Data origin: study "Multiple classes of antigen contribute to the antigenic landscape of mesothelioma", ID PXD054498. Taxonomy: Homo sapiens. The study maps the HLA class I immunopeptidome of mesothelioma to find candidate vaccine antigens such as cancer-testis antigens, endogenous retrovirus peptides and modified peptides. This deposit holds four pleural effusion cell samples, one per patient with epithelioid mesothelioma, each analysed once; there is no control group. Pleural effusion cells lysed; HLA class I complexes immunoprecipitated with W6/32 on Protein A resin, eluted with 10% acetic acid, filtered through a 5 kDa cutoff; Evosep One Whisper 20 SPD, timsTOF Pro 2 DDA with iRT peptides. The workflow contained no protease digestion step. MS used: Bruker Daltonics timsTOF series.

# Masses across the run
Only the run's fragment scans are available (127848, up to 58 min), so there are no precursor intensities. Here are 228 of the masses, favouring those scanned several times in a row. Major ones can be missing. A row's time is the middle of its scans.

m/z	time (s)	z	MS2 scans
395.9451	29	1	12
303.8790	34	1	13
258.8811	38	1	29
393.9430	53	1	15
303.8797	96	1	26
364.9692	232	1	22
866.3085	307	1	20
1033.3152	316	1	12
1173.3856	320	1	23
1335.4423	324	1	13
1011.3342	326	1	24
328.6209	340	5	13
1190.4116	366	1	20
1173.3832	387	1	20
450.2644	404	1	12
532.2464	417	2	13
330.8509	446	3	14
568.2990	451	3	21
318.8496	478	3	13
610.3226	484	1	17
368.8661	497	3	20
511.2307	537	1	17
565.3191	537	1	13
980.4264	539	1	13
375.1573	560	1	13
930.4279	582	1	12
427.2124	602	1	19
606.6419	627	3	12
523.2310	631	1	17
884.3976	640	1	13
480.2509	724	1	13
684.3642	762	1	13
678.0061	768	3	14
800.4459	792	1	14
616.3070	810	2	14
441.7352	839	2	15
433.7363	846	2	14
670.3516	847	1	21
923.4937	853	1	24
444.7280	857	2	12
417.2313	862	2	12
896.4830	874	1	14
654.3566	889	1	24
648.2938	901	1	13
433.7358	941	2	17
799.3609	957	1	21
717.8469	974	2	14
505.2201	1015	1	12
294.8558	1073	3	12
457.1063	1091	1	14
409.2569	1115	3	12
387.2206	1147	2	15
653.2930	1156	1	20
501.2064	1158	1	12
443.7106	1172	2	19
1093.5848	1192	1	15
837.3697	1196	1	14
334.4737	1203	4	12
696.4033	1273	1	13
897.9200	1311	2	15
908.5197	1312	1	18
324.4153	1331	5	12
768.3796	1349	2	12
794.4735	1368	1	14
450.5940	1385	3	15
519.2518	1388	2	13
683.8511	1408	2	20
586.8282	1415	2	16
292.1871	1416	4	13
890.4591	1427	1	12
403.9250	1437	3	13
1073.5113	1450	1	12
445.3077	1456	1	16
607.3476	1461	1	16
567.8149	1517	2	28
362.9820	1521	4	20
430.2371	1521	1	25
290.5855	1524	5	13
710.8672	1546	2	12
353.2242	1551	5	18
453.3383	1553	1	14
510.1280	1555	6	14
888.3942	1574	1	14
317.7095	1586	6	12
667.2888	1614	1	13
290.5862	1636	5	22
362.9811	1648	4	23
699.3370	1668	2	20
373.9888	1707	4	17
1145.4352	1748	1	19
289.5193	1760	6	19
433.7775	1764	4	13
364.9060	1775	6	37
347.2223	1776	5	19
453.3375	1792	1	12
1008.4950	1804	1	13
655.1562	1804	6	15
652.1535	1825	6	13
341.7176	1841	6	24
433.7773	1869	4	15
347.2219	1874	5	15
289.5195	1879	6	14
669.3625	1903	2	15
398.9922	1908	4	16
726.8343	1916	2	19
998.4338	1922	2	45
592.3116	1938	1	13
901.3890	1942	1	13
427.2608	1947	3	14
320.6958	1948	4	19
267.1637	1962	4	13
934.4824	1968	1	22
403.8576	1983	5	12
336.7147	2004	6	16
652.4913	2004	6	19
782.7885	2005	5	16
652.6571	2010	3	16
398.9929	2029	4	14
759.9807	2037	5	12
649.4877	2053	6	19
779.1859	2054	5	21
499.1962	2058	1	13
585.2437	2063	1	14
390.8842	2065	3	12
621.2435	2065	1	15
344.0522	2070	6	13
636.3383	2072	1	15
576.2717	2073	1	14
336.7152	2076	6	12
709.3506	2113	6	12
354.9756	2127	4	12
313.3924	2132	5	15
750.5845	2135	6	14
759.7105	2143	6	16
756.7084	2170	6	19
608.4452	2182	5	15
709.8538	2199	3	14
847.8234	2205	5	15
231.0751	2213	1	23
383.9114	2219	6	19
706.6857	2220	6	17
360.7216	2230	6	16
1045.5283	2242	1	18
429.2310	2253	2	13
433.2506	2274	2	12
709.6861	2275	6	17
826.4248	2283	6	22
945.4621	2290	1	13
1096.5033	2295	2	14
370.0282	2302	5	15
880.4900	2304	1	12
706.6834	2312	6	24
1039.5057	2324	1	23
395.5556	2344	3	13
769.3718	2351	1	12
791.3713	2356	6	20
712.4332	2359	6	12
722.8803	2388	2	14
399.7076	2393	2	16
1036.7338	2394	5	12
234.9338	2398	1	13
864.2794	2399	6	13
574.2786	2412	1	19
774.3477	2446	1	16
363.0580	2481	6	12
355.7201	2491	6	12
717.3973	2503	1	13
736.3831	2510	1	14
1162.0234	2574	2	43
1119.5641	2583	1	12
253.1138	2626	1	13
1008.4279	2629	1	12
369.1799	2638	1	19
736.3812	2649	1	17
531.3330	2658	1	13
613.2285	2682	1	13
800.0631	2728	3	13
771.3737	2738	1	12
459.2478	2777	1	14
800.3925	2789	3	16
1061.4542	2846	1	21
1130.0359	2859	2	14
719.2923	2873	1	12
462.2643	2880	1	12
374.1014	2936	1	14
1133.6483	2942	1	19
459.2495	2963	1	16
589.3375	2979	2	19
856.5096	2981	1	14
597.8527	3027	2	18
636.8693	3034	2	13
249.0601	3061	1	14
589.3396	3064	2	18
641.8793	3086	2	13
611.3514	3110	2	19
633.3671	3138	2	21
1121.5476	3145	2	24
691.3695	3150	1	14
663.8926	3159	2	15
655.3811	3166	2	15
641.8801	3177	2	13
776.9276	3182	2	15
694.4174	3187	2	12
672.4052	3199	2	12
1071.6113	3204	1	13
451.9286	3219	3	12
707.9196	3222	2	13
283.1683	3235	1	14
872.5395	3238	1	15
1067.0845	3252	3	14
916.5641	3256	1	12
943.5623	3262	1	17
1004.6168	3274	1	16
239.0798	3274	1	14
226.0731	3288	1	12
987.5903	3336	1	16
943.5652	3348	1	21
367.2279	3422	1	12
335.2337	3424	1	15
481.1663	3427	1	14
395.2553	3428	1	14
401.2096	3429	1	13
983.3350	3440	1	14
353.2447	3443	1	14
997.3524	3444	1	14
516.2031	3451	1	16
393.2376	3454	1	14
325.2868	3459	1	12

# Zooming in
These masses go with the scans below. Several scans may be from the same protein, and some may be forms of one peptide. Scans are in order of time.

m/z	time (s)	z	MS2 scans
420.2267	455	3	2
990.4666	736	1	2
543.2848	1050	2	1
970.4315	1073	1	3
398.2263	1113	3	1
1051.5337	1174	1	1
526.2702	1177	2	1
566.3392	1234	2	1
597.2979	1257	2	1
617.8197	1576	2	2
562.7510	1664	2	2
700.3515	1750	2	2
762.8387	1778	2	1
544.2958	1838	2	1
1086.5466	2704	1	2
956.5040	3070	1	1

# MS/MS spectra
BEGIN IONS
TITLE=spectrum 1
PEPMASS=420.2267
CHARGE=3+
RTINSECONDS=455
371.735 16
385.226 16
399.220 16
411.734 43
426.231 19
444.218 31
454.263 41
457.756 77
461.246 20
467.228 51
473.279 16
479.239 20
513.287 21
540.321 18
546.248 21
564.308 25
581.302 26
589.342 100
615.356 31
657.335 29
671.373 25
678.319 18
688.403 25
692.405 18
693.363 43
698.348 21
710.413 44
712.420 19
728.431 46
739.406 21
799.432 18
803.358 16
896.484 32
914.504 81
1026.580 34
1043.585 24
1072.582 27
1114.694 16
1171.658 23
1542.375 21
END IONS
Annotation: 461.246 = y(3), 589.342 = y(4), 688.403 = y(5), 914.504 = y(7), 457.756 = y(7)++, 1171.658 = y(9), 444.218 = y(3)-NH3, 671.373 = y(5)-NH3, 799.432 = y(6)-H2O, 896.484 = y(7)-H2O, 513.287 = y(8)-NH3++, 454.263 = internal-KPEV, 710.413 = internal-PEVKQK
Assignment: SEKPEVKQKW, very high, 99%
Source protein: Nuclear factor 1 A-type (NFIA, Q12857)

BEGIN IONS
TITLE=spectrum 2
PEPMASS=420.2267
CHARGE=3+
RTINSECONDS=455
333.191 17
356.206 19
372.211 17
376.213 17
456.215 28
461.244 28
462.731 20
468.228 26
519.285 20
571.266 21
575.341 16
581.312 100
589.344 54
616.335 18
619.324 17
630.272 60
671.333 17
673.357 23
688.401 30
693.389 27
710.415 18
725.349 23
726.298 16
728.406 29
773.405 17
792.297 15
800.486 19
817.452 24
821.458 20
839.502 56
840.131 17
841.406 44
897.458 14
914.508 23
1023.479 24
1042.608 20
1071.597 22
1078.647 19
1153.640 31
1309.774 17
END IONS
The same precursor as scan 1 and at about the same time. Shared peaks include that scan's y(3), y(4), y(5) and y(7).
Annotation: 333.191 = y(2), 461.244 = y(3), 589.344 = y(4), 688.401 = y(5), 817.452 = y(6), 914.508 = y(7), 1042.608 = y(8), 571.266 = b(5), 897.458 = y(7)-NH3, 1153.640 = y(9)-H2O, 519.285 = b(9)-NH3++, 710.415 = internal-PEVKQK
Assignment: SEKPEVKQKW, very high, 99%
Source protein: Nuclear factor 1 A-type (NFIA, Q12857)

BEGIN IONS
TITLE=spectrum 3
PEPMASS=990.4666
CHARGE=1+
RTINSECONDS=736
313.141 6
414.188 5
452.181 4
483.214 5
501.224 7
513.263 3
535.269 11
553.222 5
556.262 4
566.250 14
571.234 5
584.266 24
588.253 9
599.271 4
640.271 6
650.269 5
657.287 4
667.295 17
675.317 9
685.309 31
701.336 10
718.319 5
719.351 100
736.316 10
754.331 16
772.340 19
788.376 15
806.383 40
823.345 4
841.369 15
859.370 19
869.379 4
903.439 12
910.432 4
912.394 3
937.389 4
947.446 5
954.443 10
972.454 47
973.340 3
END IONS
Annotation: 535.269 = y(5), 719.351 = y(7), 806.383 = y(8), 903.439 = y(9), 584.266 = b(6), 685.309 = b(7), 772.340 = b(8), 859.370 = b(9), 701.336 = y(7)-H2O, 788.376 = y(8)-H2O, 566.250 = b(6)-H2O, 667.295 = b(7)-H2O, 754.331 = b(8)-H2O, 841.369 = b(9)-H2O, 556.262 = a(6), 972.454 = prec-H2O, 501.224 = internal-PSQTS, 588.253 = internal-PSQTSS
Assignment: SPSPSQTSSL, very high, 99%
Source protein: Nuclear factor 1 A-type (NFIA, Q12857)

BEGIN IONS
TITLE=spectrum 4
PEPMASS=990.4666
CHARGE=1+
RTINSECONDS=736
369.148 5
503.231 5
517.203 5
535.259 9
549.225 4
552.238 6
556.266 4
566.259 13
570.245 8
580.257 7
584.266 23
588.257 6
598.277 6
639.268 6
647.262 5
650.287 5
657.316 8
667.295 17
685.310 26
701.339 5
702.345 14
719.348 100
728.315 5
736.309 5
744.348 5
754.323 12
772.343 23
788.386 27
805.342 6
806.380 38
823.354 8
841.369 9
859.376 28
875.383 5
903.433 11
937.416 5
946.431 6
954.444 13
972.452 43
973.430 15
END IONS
The same precursor as scan 3 and at about the same time. Shared peaks include that scan's b(6), b(7), b(8), b(9), y(5), y(7), y(8) and y(9).
Annotation: 535.259 = y(5), 719.348 = y(7), 806.380 = y(8), 903.433 = y(9), 584.266 = b(6), 685.310 = b(7), 772.343 = b(8), 859.376 = b(9), 701.339 = y(7)-H2O, 788.386 = y(8)-H2O, 566.259 = b(6)-H2O, 667.295 = b(7)-H2O, 754.323 = b(8)-H2O, 841.369 = b(9)-H2O, 556.266 = a(6), 657.316 = a(7), 744.348 = a(8), 972.452 = prec-H2O, 973.430 = prec-NH3, 588.257 = internal-PSQTSS, 598.277 = internal-PSPSQT
Assignment: SPSPSQTSSL, very high, 99%
Source protein: Nuclear factor 1 A-type (NFIA, Q12857)

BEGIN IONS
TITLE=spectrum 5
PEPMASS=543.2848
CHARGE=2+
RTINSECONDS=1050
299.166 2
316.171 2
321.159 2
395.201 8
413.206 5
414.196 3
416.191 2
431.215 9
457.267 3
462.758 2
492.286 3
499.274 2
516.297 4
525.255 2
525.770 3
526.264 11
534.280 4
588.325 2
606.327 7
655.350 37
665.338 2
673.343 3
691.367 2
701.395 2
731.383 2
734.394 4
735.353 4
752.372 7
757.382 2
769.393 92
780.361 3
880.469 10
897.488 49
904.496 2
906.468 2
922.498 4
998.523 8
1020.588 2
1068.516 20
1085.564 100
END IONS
Annotation: 395.201 = y(3), 655.350 = y(5), 769.393 = y(6), 897.488 = y(7), 998.523 = y(8), 431.215 = b(4), 691.367 = b(6), 904.496 = b(8), 321.159 = y(2)-NH3, 752.372 = y(6)-NH3, 880.469 = y(7)-NH3, 299.166 = b(3)-H2O, 413.206 = b(4)-H2O, 414.196 = b(4)-NH3, 534.280 = prec-H2O++, 1085.564 = prec, 457.267 = internal-TKNI
Assignment: STKNIFGRY, very high, 99%
Source protein: CDK5 regulatory subunit-associated protein 3 (CDK5RAP3, Q96JB5)

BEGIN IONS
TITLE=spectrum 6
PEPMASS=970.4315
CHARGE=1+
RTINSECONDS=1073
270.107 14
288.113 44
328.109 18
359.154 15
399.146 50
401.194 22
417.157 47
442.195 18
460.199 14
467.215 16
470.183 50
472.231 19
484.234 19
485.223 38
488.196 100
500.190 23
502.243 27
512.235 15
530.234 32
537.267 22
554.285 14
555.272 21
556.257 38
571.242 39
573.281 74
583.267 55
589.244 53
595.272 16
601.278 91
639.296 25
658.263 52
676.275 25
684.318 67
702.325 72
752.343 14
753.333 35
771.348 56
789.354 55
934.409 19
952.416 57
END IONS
Annotation: 554.285 = y(5), 288.113 = b(3), 417.157 = b(4), 488.196 = b(5), 601.278 = b(6), 702.325 = b(7), 789.354 = b(8), 752.343 = y(7)-H2O, 399.146 = b(4)-H2O, 470.183 = b(5)-H2O, 583.267 = b(6)-H2O, 684.318 = b(7)-H2O, 771.348 = b(8)-H2O, 460.199 = a(5), 573.281 = a(6), 952.416 = prec-H2O, 401.194 = internal-SEAL
Assignment: AESEALTSY, very high, 99%
Source protein: Voltage-gated chloride channel TMC4 (TMC4, Q7Z404)

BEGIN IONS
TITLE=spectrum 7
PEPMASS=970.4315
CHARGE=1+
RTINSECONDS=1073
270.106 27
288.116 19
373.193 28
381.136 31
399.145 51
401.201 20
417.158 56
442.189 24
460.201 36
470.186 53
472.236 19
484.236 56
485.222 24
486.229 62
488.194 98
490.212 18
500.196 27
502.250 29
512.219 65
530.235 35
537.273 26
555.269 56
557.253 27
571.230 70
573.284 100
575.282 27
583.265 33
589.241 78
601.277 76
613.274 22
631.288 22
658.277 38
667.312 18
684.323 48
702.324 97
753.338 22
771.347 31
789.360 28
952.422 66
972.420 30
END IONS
The same precursor as scan 6 and at about the same time. Recurring here: that scan's b(3), b(4), b(5), b(6), b(7) and b(8).
Annotation: 288.116 = b(3), 417.158 = b(4), 488.194 = b(5), 601.277 = b(6), 702.324 = b(7), 789.360 = b(8), 399.145 = b(4)-H2O, 470.186 = b(5)-H2O, 583.265 = b(6)-H2O, 771.347 = b(8)-H2O, 460.201 = a(5), 573.284 = a(6), 952.422 = prec-H2O, 401.201 = internal-SEAL
Assignment: AESEALTSY, very high, 99%
Source protein: Voltage-gated chloride channel TMC4 (TMC4, Q7Z404)

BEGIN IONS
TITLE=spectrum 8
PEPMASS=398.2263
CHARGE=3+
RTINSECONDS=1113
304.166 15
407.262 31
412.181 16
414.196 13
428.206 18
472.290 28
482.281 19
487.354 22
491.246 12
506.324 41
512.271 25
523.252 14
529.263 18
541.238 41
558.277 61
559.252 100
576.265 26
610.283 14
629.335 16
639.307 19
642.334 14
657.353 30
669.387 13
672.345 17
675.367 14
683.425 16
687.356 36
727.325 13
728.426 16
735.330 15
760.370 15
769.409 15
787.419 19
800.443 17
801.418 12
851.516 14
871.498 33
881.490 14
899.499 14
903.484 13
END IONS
Annotation: 407.262 = y(3), 506.324 = y(4), 428.206 = b(4), 687.356 = b(6), 899.499 = b(8), 769.409 = b(7)-NH3, 881.490 = b(8)-H2O, 871.498 = a(8)
Assignment: INAEKMVLKF, low, 55%
Source protein: Adenylate kinase 7 (AK7, Q96M32), if the peptide is right

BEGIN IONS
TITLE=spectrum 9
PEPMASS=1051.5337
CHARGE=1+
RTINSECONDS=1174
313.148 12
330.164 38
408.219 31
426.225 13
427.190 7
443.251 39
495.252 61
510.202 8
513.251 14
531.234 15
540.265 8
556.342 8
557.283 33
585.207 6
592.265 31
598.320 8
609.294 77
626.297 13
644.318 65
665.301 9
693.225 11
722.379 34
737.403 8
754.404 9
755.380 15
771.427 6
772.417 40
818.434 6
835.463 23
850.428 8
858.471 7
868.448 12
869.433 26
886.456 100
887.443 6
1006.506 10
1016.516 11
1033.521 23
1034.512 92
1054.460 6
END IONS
Annotation: 408.219 = y(3), 495.252 = y(4), 609.294 = y(5), 722.379 = y(6), 835.463 = y(7), 330.164 = b(3), 443.251 = b(4), 557.283 = b(5), 644.318 = b(6), 772.417 = b(7), 886.456 = b(8), 592.265 = y(5)-NH3, 818.434 = y(7)-NH3, 540.265 = b(5)-NH3, 754.404 = b(7)-H2O, 755.380 = b(7)-NH3, 868.448 = b(8)-H2O, 869.433 = b(8)-NH3, 858.471 = a(8), 1033.521 = prec-H2O, 1034.512 = prec-NH3
Assignment: SEIINSKNF, very high, 99%
Source protein: Transmembrane protein 43 (TMEM43, Q9BTV4)

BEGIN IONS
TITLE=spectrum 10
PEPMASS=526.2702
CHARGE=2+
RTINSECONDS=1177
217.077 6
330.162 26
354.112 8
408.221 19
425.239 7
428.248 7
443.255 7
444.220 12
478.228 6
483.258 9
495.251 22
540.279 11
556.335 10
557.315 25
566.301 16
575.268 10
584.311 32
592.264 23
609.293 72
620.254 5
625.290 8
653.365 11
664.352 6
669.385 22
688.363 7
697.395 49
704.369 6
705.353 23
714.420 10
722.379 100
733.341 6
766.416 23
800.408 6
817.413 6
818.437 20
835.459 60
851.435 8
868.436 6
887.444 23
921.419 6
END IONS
Same neutral mass as scan 9, in a different charge state and at about the same time. Recurring here: scan 9's b(3), y(3), y(4), y(5), y(6) and y(7).
Annotation: 408.221 = y(3), 495.251 = y(4), 609.293 = y(5), 722.379 = y(6), 835.459 = y(7), 217.077 = b(2), 330.162 = b(3), 478.228 = y(4)-NH3, 592.264 = y(5)-NH3, 704.369 = y(6)-H2O, 705.353 = y(6)-NH3, 818.437 = y(7)-NH3, 425.239 = b(4)-H2O, 868.436 = b(8)-H2O, 428.248 = internal-IINS, 443.255 = internal-INSK, 444.220 = internal-NSKN
Assignment: SEIINSKNF, very high, 99%
Source protein: Transmembrane protein 43 (TMEM43, Q9BTV4)

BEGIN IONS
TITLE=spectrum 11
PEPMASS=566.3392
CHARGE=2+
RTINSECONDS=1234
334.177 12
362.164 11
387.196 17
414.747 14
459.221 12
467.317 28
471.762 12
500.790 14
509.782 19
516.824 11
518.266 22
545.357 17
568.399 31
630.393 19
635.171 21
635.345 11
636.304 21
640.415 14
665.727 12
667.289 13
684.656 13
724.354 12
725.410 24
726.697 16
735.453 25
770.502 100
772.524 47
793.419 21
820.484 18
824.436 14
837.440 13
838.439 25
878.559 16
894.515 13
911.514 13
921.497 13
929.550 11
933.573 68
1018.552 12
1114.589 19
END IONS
Annotation: 545.357 = y(5), 770.502 = y(7), 933.573 = y(8), 362.164 = b(3), 459.221 = b(4), 414.747 = b(7)++, 929.550 = b(8), 500.790 = b(9)++, 911.514 = b(8)-H2O, 334.177 = a(3)
Assignment: TPYPKLKTAL, very high, 99%
Source protein: Spatacsin (SPG11, Q96JI7)

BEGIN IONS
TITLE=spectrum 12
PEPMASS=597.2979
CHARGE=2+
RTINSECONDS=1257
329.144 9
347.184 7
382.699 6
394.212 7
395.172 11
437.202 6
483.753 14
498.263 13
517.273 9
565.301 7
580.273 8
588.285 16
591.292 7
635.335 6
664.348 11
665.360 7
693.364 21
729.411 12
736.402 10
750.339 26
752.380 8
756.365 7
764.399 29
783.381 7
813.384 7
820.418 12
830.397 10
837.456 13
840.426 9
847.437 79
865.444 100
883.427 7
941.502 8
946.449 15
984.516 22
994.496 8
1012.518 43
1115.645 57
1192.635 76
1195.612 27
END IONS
Annotation: 329.144 = y(2), 394.212 = b(3), 580.273 = b(5), 693.364 = b(6), 347.184 = b(6)++, 764.399 = b(7), 382.699 = b(7)++, 865.444 = b(8), 1012.518 = b(9), 847.437 = b(8)-H2O, 994.496 = b(9)-H2O, 498.263 = b(9)-NH3++, 665.360 = a(6), 736.402 = a(7), 837.456 = a(8), 984.516 = a(9), 588.285 = prec-H2O++
Assignment: KQHEGLATFY, very high, 99%
Source protein: 2',5'-phosphodiesterase 12 (PDE12, Q6L8Q7)

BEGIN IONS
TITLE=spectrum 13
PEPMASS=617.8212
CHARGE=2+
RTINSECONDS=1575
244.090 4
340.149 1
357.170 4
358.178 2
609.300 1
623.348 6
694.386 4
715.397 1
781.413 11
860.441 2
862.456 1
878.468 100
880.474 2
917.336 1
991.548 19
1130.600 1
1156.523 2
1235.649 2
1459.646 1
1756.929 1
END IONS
Annotation: 623.348 = y(5), 694.386 = y(6), 781.413 = y(7), 878.468 = y(8), 991.548 = y(9), 244.090 = b(2), 357.170 = b(3), 860.441 = y(8)-H2O, 340.149 = b(3)-NH3, 609.300 = prec-NH3++, 358.178 = b(3) M+1
Assignment: NELPSAATLRY, very high, 99%
Source protein: Voltage-gated chloride channel TMC4 (TMC4, Q7Z404)

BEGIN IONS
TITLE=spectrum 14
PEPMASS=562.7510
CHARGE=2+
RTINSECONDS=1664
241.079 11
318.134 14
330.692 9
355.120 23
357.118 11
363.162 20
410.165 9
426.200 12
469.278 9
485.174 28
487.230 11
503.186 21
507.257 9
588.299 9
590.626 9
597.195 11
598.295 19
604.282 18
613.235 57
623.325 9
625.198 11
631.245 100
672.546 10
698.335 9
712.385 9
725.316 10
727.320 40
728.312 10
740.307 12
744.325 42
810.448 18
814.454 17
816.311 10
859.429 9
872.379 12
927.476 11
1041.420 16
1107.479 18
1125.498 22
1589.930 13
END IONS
Annotation: 503.186 = b(4), 631.245 = b(5), 744.325 = b(6), 872.379 = b(7), 363.162 = y(3)-H2O, 241.079 = b(2)-NH3, 355.120 = b(3)-NH3, 485.174 = b(4)-H2O, 613.235 = b(5)-H2O, 727.320 = b(6)-NH3, 487.230 = internal-NMQI, 728.312 = b(6)-NH3 M+1
Assignment: QENMQIQSF, very high, 99%
Source protein: Spatacsin (SPG11, Q96JI7)

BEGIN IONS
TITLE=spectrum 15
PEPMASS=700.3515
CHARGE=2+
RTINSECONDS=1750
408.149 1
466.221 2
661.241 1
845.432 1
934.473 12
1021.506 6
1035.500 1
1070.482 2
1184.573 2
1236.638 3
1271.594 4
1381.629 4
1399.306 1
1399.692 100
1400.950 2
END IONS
Annotation: 934.473 = y(7), 1021.506 = y(8), 1184.573 = y(9), 1271.594 = y(10), 466.221 = b(4), 1399.692 = prec
Assignment: KSYSPEALWRY, moderate, 80% or KSYSSAPKSSKTE, very low, 10%
The fragments do not clearly separate these candidates.
Source protein: Spatacsin (SPG11, Q96JI7), if the peptide is right

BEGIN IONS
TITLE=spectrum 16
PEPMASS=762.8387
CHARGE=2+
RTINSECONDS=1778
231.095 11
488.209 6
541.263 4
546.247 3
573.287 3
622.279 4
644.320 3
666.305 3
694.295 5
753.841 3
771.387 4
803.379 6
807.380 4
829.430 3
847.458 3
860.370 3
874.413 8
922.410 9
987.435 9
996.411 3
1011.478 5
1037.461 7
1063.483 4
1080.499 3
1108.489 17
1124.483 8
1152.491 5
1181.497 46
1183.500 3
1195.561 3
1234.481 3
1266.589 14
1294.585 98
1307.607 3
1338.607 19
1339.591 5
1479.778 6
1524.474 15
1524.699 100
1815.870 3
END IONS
Annotation: 231.095 = y(2), 666.305 = y(6), 803.379 = y(7), 874.413 = y(8), 1037.461 = y(9), 1152.491 = y(10), 1338.607 = y(11), 488.209 = b(4), 987.435 = b(8), 1124.483 = b(9), 1181.497 = b(10), 1294.585 = b(11), 1266.589 = a(11), 753.841 = prec-H2O++, 1339.591 = y(11) M+1
Assignment: SVWDYAHQHGIPD, very high, 99%
Source protein: Cathepsin Z (CTSZ, Q9UBR2)

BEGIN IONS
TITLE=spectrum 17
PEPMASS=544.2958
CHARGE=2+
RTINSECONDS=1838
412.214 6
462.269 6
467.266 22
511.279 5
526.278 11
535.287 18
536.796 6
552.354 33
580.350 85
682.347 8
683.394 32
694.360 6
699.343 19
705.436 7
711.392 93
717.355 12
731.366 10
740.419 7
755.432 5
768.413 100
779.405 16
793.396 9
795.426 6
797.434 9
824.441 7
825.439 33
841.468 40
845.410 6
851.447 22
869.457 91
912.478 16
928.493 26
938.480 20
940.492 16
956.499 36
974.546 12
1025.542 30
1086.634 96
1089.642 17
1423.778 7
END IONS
Annotation: 467.266 = b(4), 580.350 = b(5), 711.392 = b(6), 768.413 = b(7), 869.457 = b(8), 956.499 = b(9), 717.355 = y(7)-H2O, 694.360 = b(6)-NH3, 851.447 = b(8)-H2O, 938.480 = b(9)-H2O, 552.354 = a(5), 683.394 = a(6), 740.419 = a(7), 841.468 = a(8), 928.493 = a(9), 535.287 = prec-H2O++
Assignment: RPVNLMGTSL, high, 95%
Source protein: CDK5 regulatory subunit-associated protein 3 (CDK5RAP3, Q96JB5)

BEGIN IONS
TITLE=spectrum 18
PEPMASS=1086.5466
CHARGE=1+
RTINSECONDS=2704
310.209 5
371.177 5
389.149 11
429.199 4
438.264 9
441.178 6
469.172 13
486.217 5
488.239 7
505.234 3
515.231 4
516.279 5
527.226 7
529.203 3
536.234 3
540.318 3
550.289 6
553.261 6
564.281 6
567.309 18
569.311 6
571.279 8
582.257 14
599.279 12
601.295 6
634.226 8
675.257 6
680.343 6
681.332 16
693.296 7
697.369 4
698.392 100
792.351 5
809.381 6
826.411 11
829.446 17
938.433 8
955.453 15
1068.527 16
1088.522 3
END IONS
Annotation: 829.446 = y(7), 389.149 = b(3), 599.279 = b(5), 826.411 = b(7), 955.453 = b(8), 469.172 = b(4)-NH3, 582.257 = b(5)-NH3, 680.343 = b(6)-H2O, 681.332 = b(6)-NH3, 809.381 = b(7)-NH3, 938.433 = b(8)-NH3, 1068.527 = prec-H2O, 310.209 = internal-PLV, 438.264 = internal-PLVQ, 567.309 = internal-PLVQE
Assignment: QEMPLVQEL, very high, 99%
Source protein: Voltage-gated chloride channel TMC4 (TMC4, Q7Z404)

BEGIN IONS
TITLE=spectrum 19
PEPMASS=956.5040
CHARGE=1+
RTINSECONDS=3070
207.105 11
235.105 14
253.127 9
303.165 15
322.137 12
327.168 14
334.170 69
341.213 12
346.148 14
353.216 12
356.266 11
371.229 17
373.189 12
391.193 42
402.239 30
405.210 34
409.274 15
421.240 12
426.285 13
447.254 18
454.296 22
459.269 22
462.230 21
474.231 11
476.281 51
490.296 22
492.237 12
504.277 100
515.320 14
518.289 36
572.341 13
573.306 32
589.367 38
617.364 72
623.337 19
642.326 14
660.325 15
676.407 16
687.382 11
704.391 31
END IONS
Annotation: 623.337 = y(6), 235.105 = b(2), 334.170 = b(3), 447.254 = b(4), 504.277 = b(5), 617.364 = b(6), 704.391 = b(7), 322.137 = y(3)-H2O, 492.237 = y(5)-H2O, 207.105 = a(2), 476.281 = a(5), 589.367 = a(6), 371.229 = internal-IGLS
Assignment: AYVIGLSSF, low, 55% or LGYLGLSFS, low, 45%
The fragments do not clearly separate these candidates.
Source protein: Spatacsin (SPG11, Q96JI7), if the peptide is right

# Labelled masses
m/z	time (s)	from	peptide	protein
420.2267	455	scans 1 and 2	SEKPEVKQKW	NFIA
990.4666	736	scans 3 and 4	SPSPSQTSSL	NFIA
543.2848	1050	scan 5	STKNIFGRY	CDK5RAP3
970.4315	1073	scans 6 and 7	AESEALTSY	TMC4
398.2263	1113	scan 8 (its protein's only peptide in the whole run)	INAEKMVLKF (uncertain)	AK7, if the peptide is right (rests on one peptide)
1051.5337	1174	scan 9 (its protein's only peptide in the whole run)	SEIINSKNF	TMEM43 (rests on one peptide)
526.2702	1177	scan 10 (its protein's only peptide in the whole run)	SEIINSKNF	TMEM43 (rests on one peptide)
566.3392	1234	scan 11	TPYPKLKTAL	SPG11
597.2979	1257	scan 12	KQHEGLATFY	PDE12
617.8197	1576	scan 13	NELPSAATLRY	TMC4
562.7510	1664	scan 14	QENMQIQSF	SPG11
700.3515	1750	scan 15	KSYSPEALWRY (uncertain)	SPG11, if the peptide is right
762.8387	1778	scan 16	SVWDYAHQHGIPD	CTSZ
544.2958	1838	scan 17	RPVNLMGTSL	CDK5RAP3
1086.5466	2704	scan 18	QEMPLVQEL	TMC4
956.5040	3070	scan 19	AYVIGLSSF (uncertain)	SPG11, if the peptide is right

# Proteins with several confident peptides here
- Scans 1, 2, 3 and 4: 2 peptides of Nuclear factor 1 A-type (NFIA, Q12857). These scans cover residues 62-71 and 333-342 of its 509 residues.
- Scans 5 and 17: 2 peptides of CDK5 regulatory subunit-associated protein 3 (CDK5RAP3, Q96JB5). These scans cover residues 81-89 and 497-506 of its 506 residues.
- Scans 6, 7, 13 and 18: 3 peptides of Voltage-gated chloride channel TMC4 (TMC4, Q7Z404). These scans cover residues 41-51, 283-291 and 377-385 of its 712 residues.
- Scans 11 and 14: 2 peptides of Spatacsin (SPG11, Q96JI7). These scans cover residues 805-813 and 1121-1130 of its 2443 residues. Scans 15 and 19 may belong here too.